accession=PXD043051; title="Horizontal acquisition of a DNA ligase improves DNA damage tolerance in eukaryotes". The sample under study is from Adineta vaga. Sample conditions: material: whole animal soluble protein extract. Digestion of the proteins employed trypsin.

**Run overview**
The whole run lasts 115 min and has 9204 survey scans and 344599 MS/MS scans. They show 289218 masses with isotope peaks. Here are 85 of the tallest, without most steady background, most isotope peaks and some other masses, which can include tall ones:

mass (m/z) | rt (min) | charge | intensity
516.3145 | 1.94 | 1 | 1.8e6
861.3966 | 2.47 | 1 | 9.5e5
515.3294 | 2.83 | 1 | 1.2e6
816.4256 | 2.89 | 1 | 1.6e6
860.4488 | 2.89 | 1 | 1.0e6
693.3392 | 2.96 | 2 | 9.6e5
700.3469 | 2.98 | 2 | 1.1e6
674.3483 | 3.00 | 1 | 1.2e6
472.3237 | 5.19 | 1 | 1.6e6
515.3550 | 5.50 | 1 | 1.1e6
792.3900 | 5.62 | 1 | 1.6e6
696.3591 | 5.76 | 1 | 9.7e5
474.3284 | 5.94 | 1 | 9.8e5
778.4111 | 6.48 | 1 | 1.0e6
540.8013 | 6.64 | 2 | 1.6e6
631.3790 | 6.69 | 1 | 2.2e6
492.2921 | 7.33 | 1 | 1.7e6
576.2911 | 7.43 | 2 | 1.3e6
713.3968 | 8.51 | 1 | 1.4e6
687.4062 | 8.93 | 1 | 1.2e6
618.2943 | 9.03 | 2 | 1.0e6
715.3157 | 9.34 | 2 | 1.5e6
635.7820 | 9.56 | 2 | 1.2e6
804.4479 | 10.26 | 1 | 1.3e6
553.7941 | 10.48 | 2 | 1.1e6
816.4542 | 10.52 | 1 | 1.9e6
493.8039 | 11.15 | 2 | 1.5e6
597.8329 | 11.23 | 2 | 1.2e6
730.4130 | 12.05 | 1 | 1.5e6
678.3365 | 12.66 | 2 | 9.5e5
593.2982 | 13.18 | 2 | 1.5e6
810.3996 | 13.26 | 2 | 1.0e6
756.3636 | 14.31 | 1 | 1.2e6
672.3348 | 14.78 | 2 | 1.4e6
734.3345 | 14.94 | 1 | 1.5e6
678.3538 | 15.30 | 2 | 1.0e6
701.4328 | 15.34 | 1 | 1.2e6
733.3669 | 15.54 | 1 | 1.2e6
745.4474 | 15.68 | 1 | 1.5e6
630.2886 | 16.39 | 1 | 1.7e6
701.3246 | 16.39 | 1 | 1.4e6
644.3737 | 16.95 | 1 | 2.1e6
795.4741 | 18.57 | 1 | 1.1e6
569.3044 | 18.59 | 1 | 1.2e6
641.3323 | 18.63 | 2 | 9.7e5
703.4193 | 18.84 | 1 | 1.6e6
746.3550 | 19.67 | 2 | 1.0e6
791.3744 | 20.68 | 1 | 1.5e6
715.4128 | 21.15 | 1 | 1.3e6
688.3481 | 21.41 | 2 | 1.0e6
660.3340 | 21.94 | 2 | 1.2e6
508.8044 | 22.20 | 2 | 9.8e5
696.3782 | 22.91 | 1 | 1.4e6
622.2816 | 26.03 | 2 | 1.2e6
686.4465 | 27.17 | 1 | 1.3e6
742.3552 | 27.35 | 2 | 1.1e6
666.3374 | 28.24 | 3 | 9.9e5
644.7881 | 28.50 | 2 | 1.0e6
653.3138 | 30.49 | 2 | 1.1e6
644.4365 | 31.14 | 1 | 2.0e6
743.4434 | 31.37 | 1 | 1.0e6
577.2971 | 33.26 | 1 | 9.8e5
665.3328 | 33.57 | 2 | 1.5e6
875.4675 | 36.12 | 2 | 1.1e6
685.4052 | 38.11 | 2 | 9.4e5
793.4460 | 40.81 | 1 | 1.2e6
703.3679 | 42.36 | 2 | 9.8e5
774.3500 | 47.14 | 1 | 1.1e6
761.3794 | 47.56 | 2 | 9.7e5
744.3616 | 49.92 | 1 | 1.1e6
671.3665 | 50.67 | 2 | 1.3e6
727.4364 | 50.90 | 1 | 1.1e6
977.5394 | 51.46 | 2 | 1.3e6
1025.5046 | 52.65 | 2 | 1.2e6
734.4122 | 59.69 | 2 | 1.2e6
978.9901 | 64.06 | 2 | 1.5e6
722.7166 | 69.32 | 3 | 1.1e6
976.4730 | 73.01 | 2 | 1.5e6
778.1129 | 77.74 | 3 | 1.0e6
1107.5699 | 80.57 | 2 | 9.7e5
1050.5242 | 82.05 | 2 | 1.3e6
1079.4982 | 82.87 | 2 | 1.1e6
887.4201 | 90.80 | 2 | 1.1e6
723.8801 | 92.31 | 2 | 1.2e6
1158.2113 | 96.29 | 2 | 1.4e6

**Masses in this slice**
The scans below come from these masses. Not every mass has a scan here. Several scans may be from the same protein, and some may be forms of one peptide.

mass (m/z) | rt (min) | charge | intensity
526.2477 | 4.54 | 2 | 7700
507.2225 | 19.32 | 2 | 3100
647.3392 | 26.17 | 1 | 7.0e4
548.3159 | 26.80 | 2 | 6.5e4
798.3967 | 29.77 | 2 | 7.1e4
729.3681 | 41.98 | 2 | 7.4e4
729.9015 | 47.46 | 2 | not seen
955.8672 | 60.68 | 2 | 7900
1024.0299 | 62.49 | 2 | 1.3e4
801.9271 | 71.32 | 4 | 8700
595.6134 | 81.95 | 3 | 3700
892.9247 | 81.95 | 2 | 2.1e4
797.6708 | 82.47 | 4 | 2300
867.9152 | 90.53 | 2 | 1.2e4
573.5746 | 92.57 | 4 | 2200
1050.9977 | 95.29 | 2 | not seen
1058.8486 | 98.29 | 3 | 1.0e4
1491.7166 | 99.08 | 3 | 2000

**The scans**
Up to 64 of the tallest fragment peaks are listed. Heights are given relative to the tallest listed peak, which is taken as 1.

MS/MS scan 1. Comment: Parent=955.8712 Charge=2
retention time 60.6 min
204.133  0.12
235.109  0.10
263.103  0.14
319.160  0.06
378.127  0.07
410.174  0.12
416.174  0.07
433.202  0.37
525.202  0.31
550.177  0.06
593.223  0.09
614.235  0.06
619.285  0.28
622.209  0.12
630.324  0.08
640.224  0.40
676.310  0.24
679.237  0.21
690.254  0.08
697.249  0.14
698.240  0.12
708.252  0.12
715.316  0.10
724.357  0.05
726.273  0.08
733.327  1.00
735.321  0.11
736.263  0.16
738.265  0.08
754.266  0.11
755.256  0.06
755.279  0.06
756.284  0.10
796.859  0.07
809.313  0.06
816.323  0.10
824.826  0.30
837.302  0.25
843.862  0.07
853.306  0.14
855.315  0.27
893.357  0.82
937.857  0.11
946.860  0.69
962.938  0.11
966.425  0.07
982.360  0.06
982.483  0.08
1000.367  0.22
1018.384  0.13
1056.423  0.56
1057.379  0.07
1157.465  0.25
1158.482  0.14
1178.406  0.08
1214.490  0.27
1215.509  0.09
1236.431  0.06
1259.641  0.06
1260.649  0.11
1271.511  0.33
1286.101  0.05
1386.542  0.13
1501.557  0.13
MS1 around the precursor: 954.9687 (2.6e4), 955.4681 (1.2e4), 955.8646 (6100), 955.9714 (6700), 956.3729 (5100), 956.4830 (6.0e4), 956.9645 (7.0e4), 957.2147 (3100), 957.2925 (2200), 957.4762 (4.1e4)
Top candidate: FDFDDGGTYC[+57.0215]GGWNDGK
Reliability: 0.99
Protein: Junctophilin (EDS130_LOCUS6827, A0A813VF26, Adineta ricciae)
Peak identities:
m/z 204.133: y2
m/z 235.109: a2
m/z 263.103: b2
m/z 319.160: y3
m/z 378.127: int(DFD)
m/z 410.174: b3
m/z 416.174: y4-NH3
m/z 433.202: y4
m/z 525.202: b4
m/z 619.285: y5
m/z 622.209: b5-H2O
m/z 640.224: b5
m/z 676.310: y6
m/z 679.237: b6-H2O
m/z 697.249: b6
m/z 715.316: y7-H2O
m/z 726.273: a7
m/z 733.327: y7
m/z 736.263: b7-H2O
m/z 754.266: b7
m/z 824.826: y15²⁺
m/z 837.302: b8-H2O
m/z 855.315: b8
m/z 893.357: y8
m/z 946.860: prec-H2O²⁺
m/z 1000.367: b9-H2O
m/z 1018.384: b9
m/z 1056.423: y9
m/z 1157.465: y10
m/z 1178.406: b10
m/z 1214.490: y11
m/z 1271.511: y12
m/z 1386.542: y13
m/z 1501.557: y14

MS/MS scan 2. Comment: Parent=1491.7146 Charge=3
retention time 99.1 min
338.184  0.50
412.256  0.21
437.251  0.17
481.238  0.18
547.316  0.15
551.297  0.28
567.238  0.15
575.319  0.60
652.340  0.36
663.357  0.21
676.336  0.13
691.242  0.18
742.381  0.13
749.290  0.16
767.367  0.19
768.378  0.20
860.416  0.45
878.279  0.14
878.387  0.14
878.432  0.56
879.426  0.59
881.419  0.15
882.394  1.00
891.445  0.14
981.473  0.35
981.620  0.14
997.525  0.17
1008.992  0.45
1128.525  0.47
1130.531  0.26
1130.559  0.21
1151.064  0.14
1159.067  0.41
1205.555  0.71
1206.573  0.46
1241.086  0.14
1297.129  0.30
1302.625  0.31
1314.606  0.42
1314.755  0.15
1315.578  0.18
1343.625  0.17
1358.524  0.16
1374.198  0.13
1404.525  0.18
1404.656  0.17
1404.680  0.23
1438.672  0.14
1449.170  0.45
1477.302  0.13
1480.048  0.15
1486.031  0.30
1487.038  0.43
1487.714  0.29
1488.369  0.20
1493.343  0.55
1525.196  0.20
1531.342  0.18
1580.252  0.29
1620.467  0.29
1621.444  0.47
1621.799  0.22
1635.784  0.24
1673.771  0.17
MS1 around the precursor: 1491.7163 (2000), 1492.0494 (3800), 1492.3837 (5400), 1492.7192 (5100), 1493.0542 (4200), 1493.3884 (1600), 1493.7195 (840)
Top candidate: GLQLYSSEPTEPYLSSQNYGELFSNQIIWFVDDTNVYR
Reliability: 0.90
Protein: Pre-mRNA-processing-splicing factor 8 (KXQ929_LOCUS34769, A0A819V8F3, Adineta steineri)
Peak identities:
m/z 338.184: y2
m/z 412.256: b4
m/z 437.251: y3
m/z 551.297: y4
m/z 575.319: b5
m/z 652.340: y5
m/z 767.367: y6
m/z 860.416: b8-H2O
m/z 878.432: b8
m/z 882.394: y7
m/z 981.473: y8
m/z 1008.992: y16²⁺
m/z 1128.525: y9
m/z 1205.555: b11
m/z 1297.129: y21²⁺
m/z 1302.625: b12
m/z 1314.606: y10
m/z 1404.656: y23²⁺
m/z 1486.031: prec-NH3³⁺

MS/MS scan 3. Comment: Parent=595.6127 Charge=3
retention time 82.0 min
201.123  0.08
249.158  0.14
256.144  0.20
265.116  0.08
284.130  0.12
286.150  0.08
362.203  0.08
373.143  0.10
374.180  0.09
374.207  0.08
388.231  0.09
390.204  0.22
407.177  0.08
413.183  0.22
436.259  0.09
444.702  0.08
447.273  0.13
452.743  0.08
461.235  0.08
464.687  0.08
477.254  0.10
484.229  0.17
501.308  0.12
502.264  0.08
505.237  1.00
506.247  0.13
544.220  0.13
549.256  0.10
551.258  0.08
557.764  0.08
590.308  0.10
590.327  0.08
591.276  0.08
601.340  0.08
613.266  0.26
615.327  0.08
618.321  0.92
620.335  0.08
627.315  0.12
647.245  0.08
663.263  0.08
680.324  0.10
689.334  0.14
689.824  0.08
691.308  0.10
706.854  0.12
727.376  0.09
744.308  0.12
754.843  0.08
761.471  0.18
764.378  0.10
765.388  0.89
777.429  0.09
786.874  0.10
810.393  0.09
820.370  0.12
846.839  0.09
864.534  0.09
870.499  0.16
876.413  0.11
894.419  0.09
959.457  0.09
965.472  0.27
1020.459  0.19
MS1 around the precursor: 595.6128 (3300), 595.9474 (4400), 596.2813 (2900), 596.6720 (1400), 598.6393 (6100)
Top candidate: YIMPWEAEFIDSQR
Reliability: 0.99
Protein: Pre-mRNA-processing-splicing factor 8 (KXQ929_LOCUS34769, A0A819V8F3, Adineta steineri)
Peak identities:
m/z 249.158: a2
m/z 286.150: y2-NH3
m/z 390.204: y3
m/z 413.183: int(PWE)
m/z 505.237: y4
m/z 544.220: int(MPWE)
m/z 613.266: int(PWEAE)
m/z 618.321: y5
m/z 680.324: y11-H2O²⁺
m/z 689.334: y11²⁺
m/z 754.843: y12²⁺
m/z 765.388: y6
m/z 820.370: b6
m/z 876.413: y7-H2O
m/z 894.419: y7
m/z 965.472: y8
m/z 1020.459: b8

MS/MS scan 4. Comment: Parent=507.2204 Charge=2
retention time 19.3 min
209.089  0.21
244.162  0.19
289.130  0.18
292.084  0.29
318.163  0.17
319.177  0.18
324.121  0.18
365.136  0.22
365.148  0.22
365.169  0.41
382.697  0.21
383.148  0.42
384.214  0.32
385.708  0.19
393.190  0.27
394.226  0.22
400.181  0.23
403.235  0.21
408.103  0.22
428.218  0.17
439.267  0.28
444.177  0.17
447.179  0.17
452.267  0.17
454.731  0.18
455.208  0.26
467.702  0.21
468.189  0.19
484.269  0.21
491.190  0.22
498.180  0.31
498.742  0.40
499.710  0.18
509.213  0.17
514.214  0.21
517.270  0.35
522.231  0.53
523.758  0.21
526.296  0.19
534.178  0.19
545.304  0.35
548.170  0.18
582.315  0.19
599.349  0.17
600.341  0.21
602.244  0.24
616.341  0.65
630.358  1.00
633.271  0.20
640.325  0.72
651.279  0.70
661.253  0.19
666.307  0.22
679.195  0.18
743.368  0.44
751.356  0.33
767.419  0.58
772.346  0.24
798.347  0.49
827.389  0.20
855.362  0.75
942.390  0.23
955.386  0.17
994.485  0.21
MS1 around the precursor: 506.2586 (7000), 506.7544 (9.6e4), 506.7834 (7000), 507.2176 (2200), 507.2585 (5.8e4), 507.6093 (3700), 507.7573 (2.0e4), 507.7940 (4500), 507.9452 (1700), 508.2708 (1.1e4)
Top candidate: ASGFEESMR
Reliability: 0.95
Protein: Pre-mRNA-processing-splicing factor 8 (KXQ929_LOCUS34769, A0A819V8F3, Adineta steineri)
Peak identities:
m/z 289.130: y2-NH3
m/z 393.190: y3
m/z 522.231: y4
m/z 633.271: y5-H2O
m/z 651.279: y5
m/z 798.347: y6
m/z 855.362: y7
m/z 942.390: y8

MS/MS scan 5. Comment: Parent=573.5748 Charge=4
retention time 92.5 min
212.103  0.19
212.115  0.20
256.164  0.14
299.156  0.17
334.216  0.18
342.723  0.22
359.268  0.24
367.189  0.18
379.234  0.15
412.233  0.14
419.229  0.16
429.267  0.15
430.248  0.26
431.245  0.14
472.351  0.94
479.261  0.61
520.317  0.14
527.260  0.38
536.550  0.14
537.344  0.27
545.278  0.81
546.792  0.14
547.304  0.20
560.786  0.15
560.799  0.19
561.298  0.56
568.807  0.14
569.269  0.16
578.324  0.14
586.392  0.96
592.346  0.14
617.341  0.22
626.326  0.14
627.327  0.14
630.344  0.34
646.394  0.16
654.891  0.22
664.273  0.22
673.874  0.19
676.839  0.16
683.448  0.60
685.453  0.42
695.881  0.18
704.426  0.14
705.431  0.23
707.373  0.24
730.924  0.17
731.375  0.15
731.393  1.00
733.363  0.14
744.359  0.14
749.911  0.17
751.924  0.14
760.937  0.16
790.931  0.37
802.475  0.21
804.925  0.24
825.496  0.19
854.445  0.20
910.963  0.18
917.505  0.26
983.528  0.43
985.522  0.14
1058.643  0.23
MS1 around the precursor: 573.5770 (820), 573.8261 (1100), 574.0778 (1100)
Top candidate: KGMLDPLEVHLLDFPNIVIK
Reliability: 0.99
Protein: Pre-mRNA-processing-splicing factor 8 (KXQ929_LOCUS34769, A0A819V8F3, Adineta steineri)
Peak identities:
m/z 212.103: int(PN)
m/z 299.156: b3-H2O
m/z 359.268: y3
m/z 412.233: b4-H2O
m/z 430.248: b4
m/z 472.351: y4
m/z 479.261: int(LEVH)
m/z 527.260: b5-H2O
m/z 537.344: int(PNIVI)
m/z 545.278: b5
m/z 560.799: b10²⁺
m/z 586.392: y5
m/z 617.341: b11²⁺
m/z 654.891: y11²⁺
m/z 673.874: b12²⁺
m/z 683.448: y6
m/z 704.426: y12²⁺
m/z 731.393: b13²⁺
m/z 804.925: b14²⁺
m/z 825.496: y14²⁺
m/z 983.528: b9
m/z 1058.643: y9

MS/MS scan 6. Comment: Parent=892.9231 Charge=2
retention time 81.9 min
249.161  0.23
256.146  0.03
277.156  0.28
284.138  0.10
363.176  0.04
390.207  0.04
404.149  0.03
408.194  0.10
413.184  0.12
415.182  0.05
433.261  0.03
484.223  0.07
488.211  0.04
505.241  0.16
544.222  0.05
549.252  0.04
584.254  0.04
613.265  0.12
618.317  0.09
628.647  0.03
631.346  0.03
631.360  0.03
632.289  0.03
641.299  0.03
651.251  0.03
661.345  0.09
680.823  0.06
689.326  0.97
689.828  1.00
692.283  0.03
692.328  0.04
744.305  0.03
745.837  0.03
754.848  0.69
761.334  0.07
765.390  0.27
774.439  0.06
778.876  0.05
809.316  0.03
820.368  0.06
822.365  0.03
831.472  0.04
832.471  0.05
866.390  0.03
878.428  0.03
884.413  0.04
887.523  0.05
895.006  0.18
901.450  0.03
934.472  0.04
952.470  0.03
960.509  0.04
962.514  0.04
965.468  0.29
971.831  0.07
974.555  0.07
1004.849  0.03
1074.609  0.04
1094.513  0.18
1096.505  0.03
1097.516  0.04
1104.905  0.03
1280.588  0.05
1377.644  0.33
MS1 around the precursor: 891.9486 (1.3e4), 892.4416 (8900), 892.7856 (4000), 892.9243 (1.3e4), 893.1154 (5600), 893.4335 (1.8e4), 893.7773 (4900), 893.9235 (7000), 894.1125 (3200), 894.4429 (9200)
The same neutral mass as scan 3, in a different charge state and at about the same time. Shared peaks include that scan's b6, y3, y5, y6, y8, y11²⁺ and y12²⁺.
Top candidate: YIMPWEAEFIDSQR
Reliability: 0.99
Protein: Pre-mRNA-processing-splicing factor 8 (KXQ929_LOCUS34769, A0A819V8F3, Adineta steineri)
Peak identities:
m/z 249.161: a2
m/z 256.146: int(PW-CO)
m/z 277.156: b2
m/z 284.138: int(PW)
m/z 390.207: y3
m/z 408.194: b3
m/z 413.184: int(PWE)
m/z 415.182: int(MPW)
m/z 488.211: y4-NH3
m/z 505.241: b4
m/z 544.222: int(MPWE)
m/z 613.265: int(PWEAE)
m/z 618.317: y5
m/z 632.289: y10-NH3²⁺
m/z 680.823: y11-NH3²⁺
m/z 689.326: y11²⁺
m/z 689.828: y11²⁺ isotope
m/z 745.837: y12-H2O²⁺
m/z 754.848: y12²⁺
m/z 765.390: y6
m/z 820.368: b6
m/z 884.413: prec-NH3²⁺
m/z 965.468: y8
m/z 1094.513: y9
m/z 1280.588: b10
m/z 1377.644: y11
Probably co-isolated: LDC[+57.0215]EYQSLINELTGK [z=2] - y7 774.439, b6 809.316, y8 887.523, y9 974.555

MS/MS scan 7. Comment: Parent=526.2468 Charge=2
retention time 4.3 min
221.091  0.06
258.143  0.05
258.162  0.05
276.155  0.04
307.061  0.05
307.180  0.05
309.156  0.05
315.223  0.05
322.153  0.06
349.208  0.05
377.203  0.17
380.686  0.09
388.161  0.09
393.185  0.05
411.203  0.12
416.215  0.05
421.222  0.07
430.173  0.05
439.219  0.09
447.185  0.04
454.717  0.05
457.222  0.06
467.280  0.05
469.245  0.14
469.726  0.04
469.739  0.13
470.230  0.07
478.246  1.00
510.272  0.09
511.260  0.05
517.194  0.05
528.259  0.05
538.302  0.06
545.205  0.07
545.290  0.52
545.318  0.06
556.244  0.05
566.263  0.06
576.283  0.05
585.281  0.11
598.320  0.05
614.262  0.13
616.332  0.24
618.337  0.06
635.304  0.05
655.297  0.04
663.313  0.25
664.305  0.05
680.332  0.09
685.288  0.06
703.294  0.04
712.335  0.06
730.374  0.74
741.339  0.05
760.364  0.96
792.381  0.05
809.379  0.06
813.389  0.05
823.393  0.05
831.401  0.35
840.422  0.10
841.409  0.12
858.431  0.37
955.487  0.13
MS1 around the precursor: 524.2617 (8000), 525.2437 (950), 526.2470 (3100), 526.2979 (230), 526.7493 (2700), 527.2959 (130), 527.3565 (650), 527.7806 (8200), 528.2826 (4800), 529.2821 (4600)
Top candidate: GYAPSHYEK
Reliability: 0.99
Protein: Pre-mRNA-processing-splicing factor 8 (KXQ929_LOCUS34769, A0A819V8F3, Adineta steineri)
Peak identities:
m/z 221.091: b2
m/z 258.143: y2-H2O
m/z 276.155: y2
m/z 322.153: int(PSH)
m/z 380.686: y6²⁺
m/z 388.161: int(SHY)
m/z 430.173: int(HYE)
m/z 439.219: y3
m/z 576.283: y4
m/z 614.262: int(PSHYE)
m/z 663.313: y5
m/z 760.364: y6
m/z 813.389: y7-H2O
m/z 831.401: y7

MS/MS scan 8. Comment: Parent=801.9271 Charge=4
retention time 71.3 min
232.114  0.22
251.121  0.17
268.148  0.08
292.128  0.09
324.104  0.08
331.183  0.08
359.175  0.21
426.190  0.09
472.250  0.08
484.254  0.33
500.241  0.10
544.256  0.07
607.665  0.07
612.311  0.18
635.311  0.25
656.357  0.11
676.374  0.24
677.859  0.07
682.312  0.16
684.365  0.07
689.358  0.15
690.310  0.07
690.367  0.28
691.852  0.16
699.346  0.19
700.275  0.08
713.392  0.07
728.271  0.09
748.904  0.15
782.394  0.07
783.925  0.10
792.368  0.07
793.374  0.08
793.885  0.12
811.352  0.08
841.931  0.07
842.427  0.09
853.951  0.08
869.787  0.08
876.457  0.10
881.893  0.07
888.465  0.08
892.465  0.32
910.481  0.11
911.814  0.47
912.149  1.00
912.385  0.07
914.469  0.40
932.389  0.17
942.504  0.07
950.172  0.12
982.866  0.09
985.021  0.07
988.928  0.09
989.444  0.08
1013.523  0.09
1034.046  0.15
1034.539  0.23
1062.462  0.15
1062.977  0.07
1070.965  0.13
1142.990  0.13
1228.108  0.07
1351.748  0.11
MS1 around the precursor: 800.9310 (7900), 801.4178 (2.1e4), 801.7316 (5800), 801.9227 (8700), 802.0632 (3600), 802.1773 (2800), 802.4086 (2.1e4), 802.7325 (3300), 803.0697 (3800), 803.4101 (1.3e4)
Top candidate: C[+57.0215]VVLPPQWGTHQTVHLPNLLPQHEYLK
Reliability: 0.60
Protein: Pre-mRNA-processing-splicing factor 8 (KXQ929_LOCUS34769, A0A819V8F3, Adineta steineri), if the peptide is right
Peak identities:
m/z 232.114: a2
m/z 331.183: a3
m/z 359.175: b3
m/z 472.250: b4
m/z 676.374: y11²⁺
m/z 689.358: y5
m/z 793.885: b14-NH3²⁺
m/z 911.814: y23³⁺
m/z 912.149: y23³⁺ isotope
m/z 914.469: y7
m/z 1034.046: y17²⁺
m/z 1034.539: y17²⁺ isotope
m/z 1351.748: y11

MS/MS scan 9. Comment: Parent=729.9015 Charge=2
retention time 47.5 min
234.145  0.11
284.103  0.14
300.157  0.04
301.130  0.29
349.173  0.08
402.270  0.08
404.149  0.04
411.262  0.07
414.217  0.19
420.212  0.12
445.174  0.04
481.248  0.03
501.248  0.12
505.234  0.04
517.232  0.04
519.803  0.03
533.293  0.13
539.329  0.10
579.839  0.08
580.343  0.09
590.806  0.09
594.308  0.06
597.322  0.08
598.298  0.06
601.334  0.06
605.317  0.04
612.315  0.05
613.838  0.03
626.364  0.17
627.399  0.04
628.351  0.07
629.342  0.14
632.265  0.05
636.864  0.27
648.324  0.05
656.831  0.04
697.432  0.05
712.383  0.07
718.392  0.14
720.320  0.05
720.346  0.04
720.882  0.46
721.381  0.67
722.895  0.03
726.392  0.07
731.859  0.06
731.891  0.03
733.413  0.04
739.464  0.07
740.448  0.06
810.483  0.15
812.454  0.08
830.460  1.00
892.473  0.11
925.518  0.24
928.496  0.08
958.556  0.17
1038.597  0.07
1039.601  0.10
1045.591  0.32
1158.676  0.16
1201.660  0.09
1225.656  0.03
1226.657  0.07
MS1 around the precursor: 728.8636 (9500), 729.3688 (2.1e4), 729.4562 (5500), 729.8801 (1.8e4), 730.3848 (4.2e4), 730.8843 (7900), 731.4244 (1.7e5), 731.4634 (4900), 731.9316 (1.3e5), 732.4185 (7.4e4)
Top candidate: WNISKPSLLADSK
Reliability: 0.99
Protein: Pre-mRNA-processing-splicing factor 8 (KXQ929_LOCUS34769, A0A819V8F3, Adineta steineri)
Peak identities:
m/z 234.145: y2
m/z 284.103: b2-NH3
m/z 300.157: int(LAD)
m/z 301.130: b2
m/z 349.173: y3
m/z 411.262: int(PSLL)
m/z 414.217: b3
m/z 420.212: y4
m/z 501.248: b4
m/z 533.293: y5
m/z 579.839: y11²⁺
m/z 580.343: y11²⁺ isotope
m/z 597.322: int(PSLLAD)
m/z 612.315: b5-NH3
m/z 628.351: y12-NH3²⁺
m/z 629.342: b5
m/z 636.864: y12²⁺
m/z 721.381: prec-NH3²⁺
m/z 726.392: b6
m/z 733.413: y7
m/z 812.454: y8-H2O
m/z 830.460: y8
m/z 958.556: y9
m/z 1039.601: b9
m/z 1045.591: y10
m/z 1158.676: y11
m/z 1225.656: b11

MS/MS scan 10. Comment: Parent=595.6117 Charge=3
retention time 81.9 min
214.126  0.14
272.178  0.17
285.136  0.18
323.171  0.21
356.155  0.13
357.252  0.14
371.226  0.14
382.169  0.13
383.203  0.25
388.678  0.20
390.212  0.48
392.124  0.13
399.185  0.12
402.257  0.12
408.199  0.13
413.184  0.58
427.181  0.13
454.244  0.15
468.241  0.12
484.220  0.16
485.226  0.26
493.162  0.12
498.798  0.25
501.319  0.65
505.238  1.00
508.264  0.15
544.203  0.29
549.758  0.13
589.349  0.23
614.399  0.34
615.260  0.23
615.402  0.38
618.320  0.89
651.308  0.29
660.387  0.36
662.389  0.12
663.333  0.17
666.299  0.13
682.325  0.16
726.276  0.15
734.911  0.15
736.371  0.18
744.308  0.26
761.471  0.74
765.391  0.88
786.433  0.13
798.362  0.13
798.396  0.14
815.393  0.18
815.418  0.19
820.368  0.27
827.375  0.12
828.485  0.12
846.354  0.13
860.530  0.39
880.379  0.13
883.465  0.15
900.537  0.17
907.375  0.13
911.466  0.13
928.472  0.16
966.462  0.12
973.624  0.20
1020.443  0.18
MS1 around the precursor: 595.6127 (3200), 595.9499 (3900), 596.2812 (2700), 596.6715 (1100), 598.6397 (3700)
The same precursor as scan 3 and at about the same time. Recurring here: that scan's b6, b8, y3, y5 and y6.
Top candidate: YIMPWEAEFIDSQR
Reliability: 0.90
Protein: Pre-mRNA-processing-splicing factor 8 (KXQ929_LOCUS34769, A0A819V8F3, Adineta steineri)
Peak identities:
m/z 383.203: y6²⁺
m/z 390.212: y3
m/z 408.199: b3
m/z 413.184: int(PWE)
m/z 484.220: int(PWEA)
m/z 505.238: b4
m/z 618.320: y5
m/z 765.391: y6
m/z 820.368: b6
m/z 1020.443: b8

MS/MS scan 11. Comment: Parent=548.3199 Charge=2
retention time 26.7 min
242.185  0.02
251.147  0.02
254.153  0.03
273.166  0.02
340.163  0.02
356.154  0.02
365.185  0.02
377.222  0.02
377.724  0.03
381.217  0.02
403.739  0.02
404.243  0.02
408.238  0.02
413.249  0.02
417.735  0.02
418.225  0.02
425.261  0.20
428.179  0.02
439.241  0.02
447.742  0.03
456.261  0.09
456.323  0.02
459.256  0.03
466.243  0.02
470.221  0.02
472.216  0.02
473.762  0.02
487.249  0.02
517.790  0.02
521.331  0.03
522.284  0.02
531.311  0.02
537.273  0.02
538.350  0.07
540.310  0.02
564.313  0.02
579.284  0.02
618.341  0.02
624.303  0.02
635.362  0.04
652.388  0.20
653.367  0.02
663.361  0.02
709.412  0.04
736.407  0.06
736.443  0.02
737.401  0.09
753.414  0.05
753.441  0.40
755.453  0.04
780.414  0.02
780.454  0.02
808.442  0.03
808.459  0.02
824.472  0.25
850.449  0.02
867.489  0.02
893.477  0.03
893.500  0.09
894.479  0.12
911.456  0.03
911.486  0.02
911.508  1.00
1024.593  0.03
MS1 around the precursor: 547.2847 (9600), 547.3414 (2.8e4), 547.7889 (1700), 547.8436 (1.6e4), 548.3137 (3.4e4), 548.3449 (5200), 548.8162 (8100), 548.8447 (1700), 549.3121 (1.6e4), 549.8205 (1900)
Top candidate: AISATNLHLR
Reliability: 0.99
Protein: Pre-mRNA-processing-splicing factor 8 (KXQ929_LOCUS34769, A0A819V8F3, Adineta steineri)
Peak identities:
m/z 254.153: b3-H2O
m/z 377.222: y6²⁺
m/z 403.739: y7-H2O²⁺
m/z 404.243: y7-H2O²⁺ isotope
m/z 408.238: y3-NH3
m/z 425.261: y3
m/z 447.742: y8-NH3²⁺
m/z 456.261: y8²⁺
m/z 466.243: int(TNLH)
m/z 538.350: y4
m/z 635.362: y5-NH3
m/z 652.388: y5
m/z 653.367: b7-H2O
m/z 736.407: y6-NH3
m/z 753.441: y6
m/z 808.442: b8
m/z 824.472: y7
m/z 893.500: y8-H2O
m/z 894.479: y8-NH3
m/z 911.508: y8
m/z 1024.593: y9

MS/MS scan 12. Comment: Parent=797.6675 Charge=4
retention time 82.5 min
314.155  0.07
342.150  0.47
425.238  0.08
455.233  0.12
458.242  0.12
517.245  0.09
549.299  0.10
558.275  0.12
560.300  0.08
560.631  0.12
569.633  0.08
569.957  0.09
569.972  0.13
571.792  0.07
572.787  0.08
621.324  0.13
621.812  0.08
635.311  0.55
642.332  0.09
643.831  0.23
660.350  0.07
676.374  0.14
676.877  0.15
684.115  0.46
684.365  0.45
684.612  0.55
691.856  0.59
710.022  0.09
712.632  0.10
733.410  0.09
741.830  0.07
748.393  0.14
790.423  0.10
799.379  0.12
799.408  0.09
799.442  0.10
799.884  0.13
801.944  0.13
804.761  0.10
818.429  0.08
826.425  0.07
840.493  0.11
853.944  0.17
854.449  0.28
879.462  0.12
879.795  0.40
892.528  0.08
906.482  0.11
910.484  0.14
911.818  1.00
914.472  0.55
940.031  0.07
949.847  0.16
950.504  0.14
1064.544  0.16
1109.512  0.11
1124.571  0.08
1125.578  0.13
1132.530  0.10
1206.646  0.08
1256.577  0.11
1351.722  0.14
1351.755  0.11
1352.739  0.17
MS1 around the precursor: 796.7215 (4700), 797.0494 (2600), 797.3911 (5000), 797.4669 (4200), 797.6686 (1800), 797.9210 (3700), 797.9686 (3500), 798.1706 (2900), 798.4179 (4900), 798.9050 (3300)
Top candidate: C[+39.9949]VVLPPQWGTHQTVHLPNLLPQHEYLK
Reliability: 0.40
Protein: Pre-mRNA-processing-splicing factor 8 (KXQ929_LOCUS34769, A0A819V8F3, Adineta steineri), if the peptide is right
Peak identities:
m/z 314.155: a3
m/z 342.150: b3
m/z 455.233: b4
m/z 676.374: y11²⁺
m/z 676.877: y11²⁺ isotope
m/z 799.408: y6-H2O
m/z 879.462: b23³⁺
m/z 911.818: y23³⁺
m/z 914.472: y7

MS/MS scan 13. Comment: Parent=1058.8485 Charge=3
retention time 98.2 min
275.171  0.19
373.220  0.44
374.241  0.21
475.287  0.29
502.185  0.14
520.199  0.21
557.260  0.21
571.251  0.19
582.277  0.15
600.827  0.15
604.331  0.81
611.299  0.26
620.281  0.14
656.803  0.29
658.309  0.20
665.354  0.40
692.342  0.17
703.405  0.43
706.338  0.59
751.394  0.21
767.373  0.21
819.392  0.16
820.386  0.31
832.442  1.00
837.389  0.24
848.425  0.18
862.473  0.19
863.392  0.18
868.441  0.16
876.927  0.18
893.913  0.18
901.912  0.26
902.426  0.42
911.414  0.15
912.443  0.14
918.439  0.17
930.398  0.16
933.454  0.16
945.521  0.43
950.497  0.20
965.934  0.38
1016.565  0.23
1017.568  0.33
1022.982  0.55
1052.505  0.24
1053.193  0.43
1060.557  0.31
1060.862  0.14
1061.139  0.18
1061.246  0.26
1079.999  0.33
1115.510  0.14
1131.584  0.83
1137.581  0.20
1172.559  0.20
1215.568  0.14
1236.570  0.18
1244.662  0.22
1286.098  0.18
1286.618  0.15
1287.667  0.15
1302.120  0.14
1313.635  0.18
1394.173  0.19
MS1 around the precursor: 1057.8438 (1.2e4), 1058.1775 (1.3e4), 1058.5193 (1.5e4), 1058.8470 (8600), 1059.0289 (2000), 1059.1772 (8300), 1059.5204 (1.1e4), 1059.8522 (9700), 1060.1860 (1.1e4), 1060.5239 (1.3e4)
Top candidate: IHESVVMDLC[+57.0215]QVFDQELDALEVETVQK
Reliability: 0.99
Protein: Pre-mRNA-processing-splicing factor 8 (KXQ929_LOCUS34769, A0A819V8F3, Adineta steineri)
Peak identities:
m/z 275.171: y2
m/z 374.241: y3
m/z 475.287: y4
m/z 520.199: int(FDQE)
m/z 604.331: y5
m/z 656.803: b11²⁺
m/z 665.354: b6
m/z 703.405: y6
m/z 706.338: b12²⁺
m/z 751.394: y13²⁺
m/z 832.442: y7
m/z 837.389: b14²⁺
m/z 911.414: b8
m/z 945.521: y8
m/z 965.934: b16²⁺
m/z 1016.565: y9
m/z 1053.193: prec-NH3³⁺
m/z 1079.999: b18²⁺
m/z 1115.510: b19²⁺
m/z 1131.584: y10
m/z 1236.570: b21²⁺
m/z 1244.662: y11
m/z 1286.098: b22²⁺

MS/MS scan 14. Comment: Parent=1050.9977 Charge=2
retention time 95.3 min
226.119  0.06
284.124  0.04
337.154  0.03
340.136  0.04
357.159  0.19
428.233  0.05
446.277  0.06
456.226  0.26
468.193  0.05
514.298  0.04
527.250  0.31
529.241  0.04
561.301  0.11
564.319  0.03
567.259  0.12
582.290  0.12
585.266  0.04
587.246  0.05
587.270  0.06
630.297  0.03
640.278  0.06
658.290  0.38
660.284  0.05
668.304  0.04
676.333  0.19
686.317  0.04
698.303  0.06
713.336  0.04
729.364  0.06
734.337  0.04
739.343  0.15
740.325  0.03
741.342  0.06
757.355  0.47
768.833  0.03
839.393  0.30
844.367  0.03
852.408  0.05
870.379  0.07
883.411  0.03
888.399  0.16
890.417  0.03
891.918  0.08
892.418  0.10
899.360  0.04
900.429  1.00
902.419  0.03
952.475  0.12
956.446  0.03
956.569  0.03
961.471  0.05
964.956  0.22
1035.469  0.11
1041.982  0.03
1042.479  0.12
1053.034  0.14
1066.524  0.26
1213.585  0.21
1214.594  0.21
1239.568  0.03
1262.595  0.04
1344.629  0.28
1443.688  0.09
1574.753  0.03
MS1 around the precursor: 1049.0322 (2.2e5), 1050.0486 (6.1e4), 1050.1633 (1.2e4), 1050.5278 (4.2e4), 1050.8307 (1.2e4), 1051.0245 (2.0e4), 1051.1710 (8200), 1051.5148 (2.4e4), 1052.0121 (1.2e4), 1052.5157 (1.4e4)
Top candidate: ATEPQMVMFNLYDDWLK
Reliability: 0.99
Protein: Pre-mRNA-processing-splicing factor 8 (KXQ929_LOCUS34769, A0A819V8F3, Adineta steineri)
Peak identities:
m/z 226.119: int(PQ)
m/z 284.124: b3-H2O
m/z 357.159: int(PQM)
m/z 446.277: y3
m/z 456.226: int(PQMV)
m/z 527.250: b5
m/z 561.301: y4
m/z 587.270: int(PQMVM)
m/z 630.297: a6
m/z 640.278: b6-H2O
m/z 658.290: b6
m/z 676.333: y5
m/z 713.336: y11-H2O²⁺
m/z 729.364: a7
m/z 734.337: int(PQMVMF)
m/z 739.343: b7-H2O
m/z 740.325: b7-NH3
m/z 757.355: b7
m/z 839.393: y6
m/z 870.379: b8-H2O
m/z 888.399: b8
m/z 891.918: y14-NH3²⁺
m/z 892.418: y14-NH3²⁺ isotope
m/z 900.429: y14²⁺
m/z 952.475: y7
m/z 956.446: y15-NH3²⁺
m/z 964.956: y15²⁺
m/z 1035.469: b9
m/z 1041.982: prec-H2O²⁺
m/z 1042.479: prec-NH3²⁺
m/z 1066.524: y8
m/z 1213.585: y9
m/z 1214.594: y9 isotope
m/z 1262.595: b11
m/z 1344.629: y10
m/z 1443.688: y11
m/z 1574.753: y12

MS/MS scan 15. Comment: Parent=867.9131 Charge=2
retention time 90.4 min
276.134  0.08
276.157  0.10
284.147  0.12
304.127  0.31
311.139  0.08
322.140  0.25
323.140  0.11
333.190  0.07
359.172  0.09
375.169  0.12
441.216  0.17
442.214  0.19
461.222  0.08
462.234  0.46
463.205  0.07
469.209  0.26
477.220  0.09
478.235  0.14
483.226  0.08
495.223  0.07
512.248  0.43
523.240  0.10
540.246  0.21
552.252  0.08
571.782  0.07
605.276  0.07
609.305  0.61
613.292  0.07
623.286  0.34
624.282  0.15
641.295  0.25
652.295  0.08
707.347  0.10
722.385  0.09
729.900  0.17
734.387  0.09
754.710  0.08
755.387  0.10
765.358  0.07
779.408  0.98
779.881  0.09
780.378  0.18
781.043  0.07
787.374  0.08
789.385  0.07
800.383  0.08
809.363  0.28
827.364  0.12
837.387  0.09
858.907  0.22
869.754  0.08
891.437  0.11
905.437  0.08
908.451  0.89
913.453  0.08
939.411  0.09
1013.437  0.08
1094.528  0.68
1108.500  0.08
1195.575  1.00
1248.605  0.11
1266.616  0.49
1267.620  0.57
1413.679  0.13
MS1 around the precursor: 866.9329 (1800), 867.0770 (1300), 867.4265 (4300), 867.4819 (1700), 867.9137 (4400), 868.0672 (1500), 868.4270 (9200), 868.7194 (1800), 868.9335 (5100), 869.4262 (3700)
Top candidate: GTYFATWEGLFWEK
Reliability: 0.99
Protein: Pre-mRNA-processing-splicing factor 8 (KXQ929_LOCUS34769, A0A819V8F3, Adineta steineri)
Peak identities:
m/z 276.157: y2
m/z 304.127: b3-H2O
m/z 311.139: int(YF)
m/z 322.140: b3
m/z 359.172: int(ATW)
m/z 441.216: a4
m/z 462.234: y3
m/z 469.209: b4
m/z 483.226: int(TYFA)
m/z 512.248: a5
m/z 540.246: b5
m/z 609.305: y4
m/z 623.286: b6-H2O
m/z 641.295: b6
m/z 707.347: y11²⁺
m/z 722.385: y5
m/z 779.408: y6
m/z 779.881: y12-H2O²⁺
m/z 809.363: b7-H2O
m/z 827.364: b7
m/z 858.907: prec-H2O²⁺
m/z 891.437: y7-NH3
m/z 908.451: y7
m/z 1013.437: b9
m/z 1094.528: y8
m/z 1108.500: b10-H2O
m/z 1195.575: y9
m/z 1248.605: y10-H2O
m/z 1266.616: y10
m/z 1267.620: y10 isotope
m/z 1413.679: y11

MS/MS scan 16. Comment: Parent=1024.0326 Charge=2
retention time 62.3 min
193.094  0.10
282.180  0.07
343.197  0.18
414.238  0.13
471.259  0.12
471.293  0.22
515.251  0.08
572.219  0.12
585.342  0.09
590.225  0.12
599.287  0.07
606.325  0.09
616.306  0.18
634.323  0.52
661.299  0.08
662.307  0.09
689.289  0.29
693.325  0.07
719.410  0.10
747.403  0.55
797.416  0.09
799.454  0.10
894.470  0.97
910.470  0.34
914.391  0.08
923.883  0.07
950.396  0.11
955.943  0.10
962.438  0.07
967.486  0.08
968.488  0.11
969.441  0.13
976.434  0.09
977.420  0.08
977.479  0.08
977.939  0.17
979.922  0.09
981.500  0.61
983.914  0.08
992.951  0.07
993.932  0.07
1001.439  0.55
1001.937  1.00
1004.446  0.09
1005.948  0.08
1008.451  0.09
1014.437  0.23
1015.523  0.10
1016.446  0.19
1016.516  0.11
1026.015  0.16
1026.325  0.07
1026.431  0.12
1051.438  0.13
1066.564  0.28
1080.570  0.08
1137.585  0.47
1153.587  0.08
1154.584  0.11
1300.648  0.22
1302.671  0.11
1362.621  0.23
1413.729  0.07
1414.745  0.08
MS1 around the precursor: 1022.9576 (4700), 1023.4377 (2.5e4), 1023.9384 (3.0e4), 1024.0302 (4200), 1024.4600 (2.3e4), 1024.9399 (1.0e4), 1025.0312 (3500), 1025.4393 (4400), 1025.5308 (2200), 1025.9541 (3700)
Top candidate: TQIAGYLYGVSPPDNPQVK
Reliability: 0.99
Protein: Pre-mRNA-processing-splicing factor 8 (KXQ929_LOCUS34769, A0A819V8F3, Adineta steineri)
Peak identities:
m/z 343.197: b3
m/z 414.238: b4
m/z 471.259: b5
m/z 471.293: y4
m/z 585.342: y5
m/z 606.325: a6
m/z 616.306: b6-H2O
m/z 634.323: b6
m/z 719.410: a7
m/z 747.403: b7
m/z 797.416: y7
m/z 894.470: y8
m/z 910.470: b8
m/z 967.486: b9
m/z 981.500: y9
m/z 1015.523: prec-NH3²⁺
m/z 1066.564: b10
m/z 1080.570: y10
m/z 1137.585: y11
m/z 1153.587: b11
m/z 1154.584: b11 isotope
m/z 1300.648: y12
m/z 1413.729: y13
m/z 1414.745: y13 isotope

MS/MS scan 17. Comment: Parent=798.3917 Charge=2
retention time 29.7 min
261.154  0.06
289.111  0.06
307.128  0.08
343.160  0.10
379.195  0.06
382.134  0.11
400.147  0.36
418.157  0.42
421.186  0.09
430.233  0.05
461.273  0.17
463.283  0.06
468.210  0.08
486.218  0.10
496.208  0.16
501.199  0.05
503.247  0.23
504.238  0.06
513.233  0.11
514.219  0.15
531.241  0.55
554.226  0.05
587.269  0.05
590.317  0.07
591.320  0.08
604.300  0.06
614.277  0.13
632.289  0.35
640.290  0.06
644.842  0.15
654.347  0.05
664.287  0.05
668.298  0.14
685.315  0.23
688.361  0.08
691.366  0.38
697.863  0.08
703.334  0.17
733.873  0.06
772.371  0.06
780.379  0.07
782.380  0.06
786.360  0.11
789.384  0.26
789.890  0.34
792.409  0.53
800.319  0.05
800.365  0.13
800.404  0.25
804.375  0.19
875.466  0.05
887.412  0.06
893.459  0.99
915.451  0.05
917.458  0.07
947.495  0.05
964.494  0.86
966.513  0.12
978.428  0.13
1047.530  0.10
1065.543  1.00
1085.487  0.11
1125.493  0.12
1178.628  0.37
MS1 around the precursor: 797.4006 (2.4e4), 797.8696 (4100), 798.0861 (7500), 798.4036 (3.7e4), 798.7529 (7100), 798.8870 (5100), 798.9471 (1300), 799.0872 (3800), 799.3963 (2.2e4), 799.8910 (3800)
Top candidate: DSSQLTATTTETVNK
Reliability: 0.99
Protein: Pre-mRNA-processing-splicing factor 8 (KXQ929_LOCUS34769, A0A819V8F3, Adineta steineri)
Peak identities:
m/z 261.154: y2
m/z 400.147: b4-H2O
m/z 418.157: b4
m/z 430.233: int(SQLT)
m/z 461.273: y4
m/z 503.247: a5
m/z 513.233: b5-H2O
m/z 514.219: b5-NH3
m/z 531.241: b5
m/z 590.317: y5
m/z 614.277: b6-H2O
m/z 632.289: b6
m/z 644.842: y12-H2O²⁺
m/z 685.315: b7-H2O
m/z 688.361: y13-H2O²⁺
m/z 691.366: y6
m/z 786.360: b8-H2O
m/z 789.384: prec-H2O²⁺
m/z 789.890: prec-H2O²⁺ isotope
m/z 792.409: y7
m/z 804.375: b8
m/z 887.412: b9-H2O
m/z 893.459: y8
m/z 964.494: y9
m/z 1047.530: y10-H2O
m/z 1065.543: y10
m/z 1178.628: y11

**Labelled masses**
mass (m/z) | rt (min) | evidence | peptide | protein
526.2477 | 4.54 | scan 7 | GYAPSHYEK | Pre-mRNA-processing-splicing factor 8 (A0A819V8F3)
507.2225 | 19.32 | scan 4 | ASGFEESMR | Pre-mRNA-processing-splicing factor 8 (A0A819V8F3)
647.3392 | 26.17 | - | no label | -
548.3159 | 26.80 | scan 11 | AISATNLHLR | Pre-mRNA-processing-splicing factor 8 (A0A819V8F3)
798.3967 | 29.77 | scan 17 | DSSQLTATTTETVNK | Pre-mRNA-processing-splicing factor 8 (A0A819V8F3)
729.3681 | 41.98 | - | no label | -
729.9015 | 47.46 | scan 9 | WNISKPSLLADSK | Pre-mRNA-processing-splicing factor 8 (A0A819V8F3)
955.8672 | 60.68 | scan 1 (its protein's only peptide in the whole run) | FDFDDGGTYC[+57.0215]GGWNDGK | Junctophilin (A0A813VF26) (rests on one peptide)
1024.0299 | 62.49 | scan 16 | TQIAGYLYGVSPPDNPQVK | Pre-mRNA-processing-splicing factor 8 (A0A819V8F3)
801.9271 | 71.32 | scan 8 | C[+57.0215]VVLPPQWGTHQTVHLPNLLPQHEYLK (uncertain) | Pre-mRNA-processing-splicing factor 8 (A0A819V8F3), if the peptide is right
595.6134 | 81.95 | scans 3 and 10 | YIMPWEAEFIDSQR | Pre-mRNA-processing-splicing factor 8 (A0A819V8F3)
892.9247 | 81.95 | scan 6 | YIMPWEAEFIDSQR | Pre-mRNA-processing-splicing factor 8 (A0A819V8F3)
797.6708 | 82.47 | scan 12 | C[+39.9949]VVLPPQWGTHQTVHLPNLLPQHEYLK (only a guess) | Pre-mRNA-processing-splicing factor 8 (A0A819V8F3), if the peptide is right
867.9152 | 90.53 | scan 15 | GTYFATWEGLFWEK | Pre-mRNA-processing-splicing factor 8 (A0A819V8F3)
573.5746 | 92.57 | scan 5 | KGMLDPLEVHLLDFPNIVIK | Pre-mRNA-processing-splicing factor 8 (A0A819V8F3)
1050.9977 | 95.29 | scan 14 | ATEPQMVMFNLYDDWLK | Pre-mRNA-processing-splicing factor 8 (A0A819V8F3)
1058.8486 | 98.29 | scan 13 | IHESVVMDLC[+57.0215]QVFDQELDALEVETVQK | Pre-mRNA-processing-splicing factor 8 (A0A819V8F3)
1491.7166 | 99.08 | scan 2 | GLQLYSSEPTEPYLSSQNYGELFSNQIIWFVDDTNVYR | Pre-mRNA-processing-splicing factor 8 (A0A819V8F3)

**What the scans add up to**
- Scans 2, 3, 4, 5, 6, 7, 9, 10, 11, 13, 14, 15, 16 and 17: 12 peptides of Pre-mRNA-processing-splicing factor 8 (KXQ929_LOCUS34769, A0A819V8F3, Adineta steineri). These scans cover residues 1281-1294, 1402-1424, 1495-1521, 1547-1559, 1660-1697, 1776-1795, 1819-1835, 1945-1959, 1987-1996, 2032-2050 and 2160-2168 of its 2243 residues. Scans 8 and 12 may belong here too.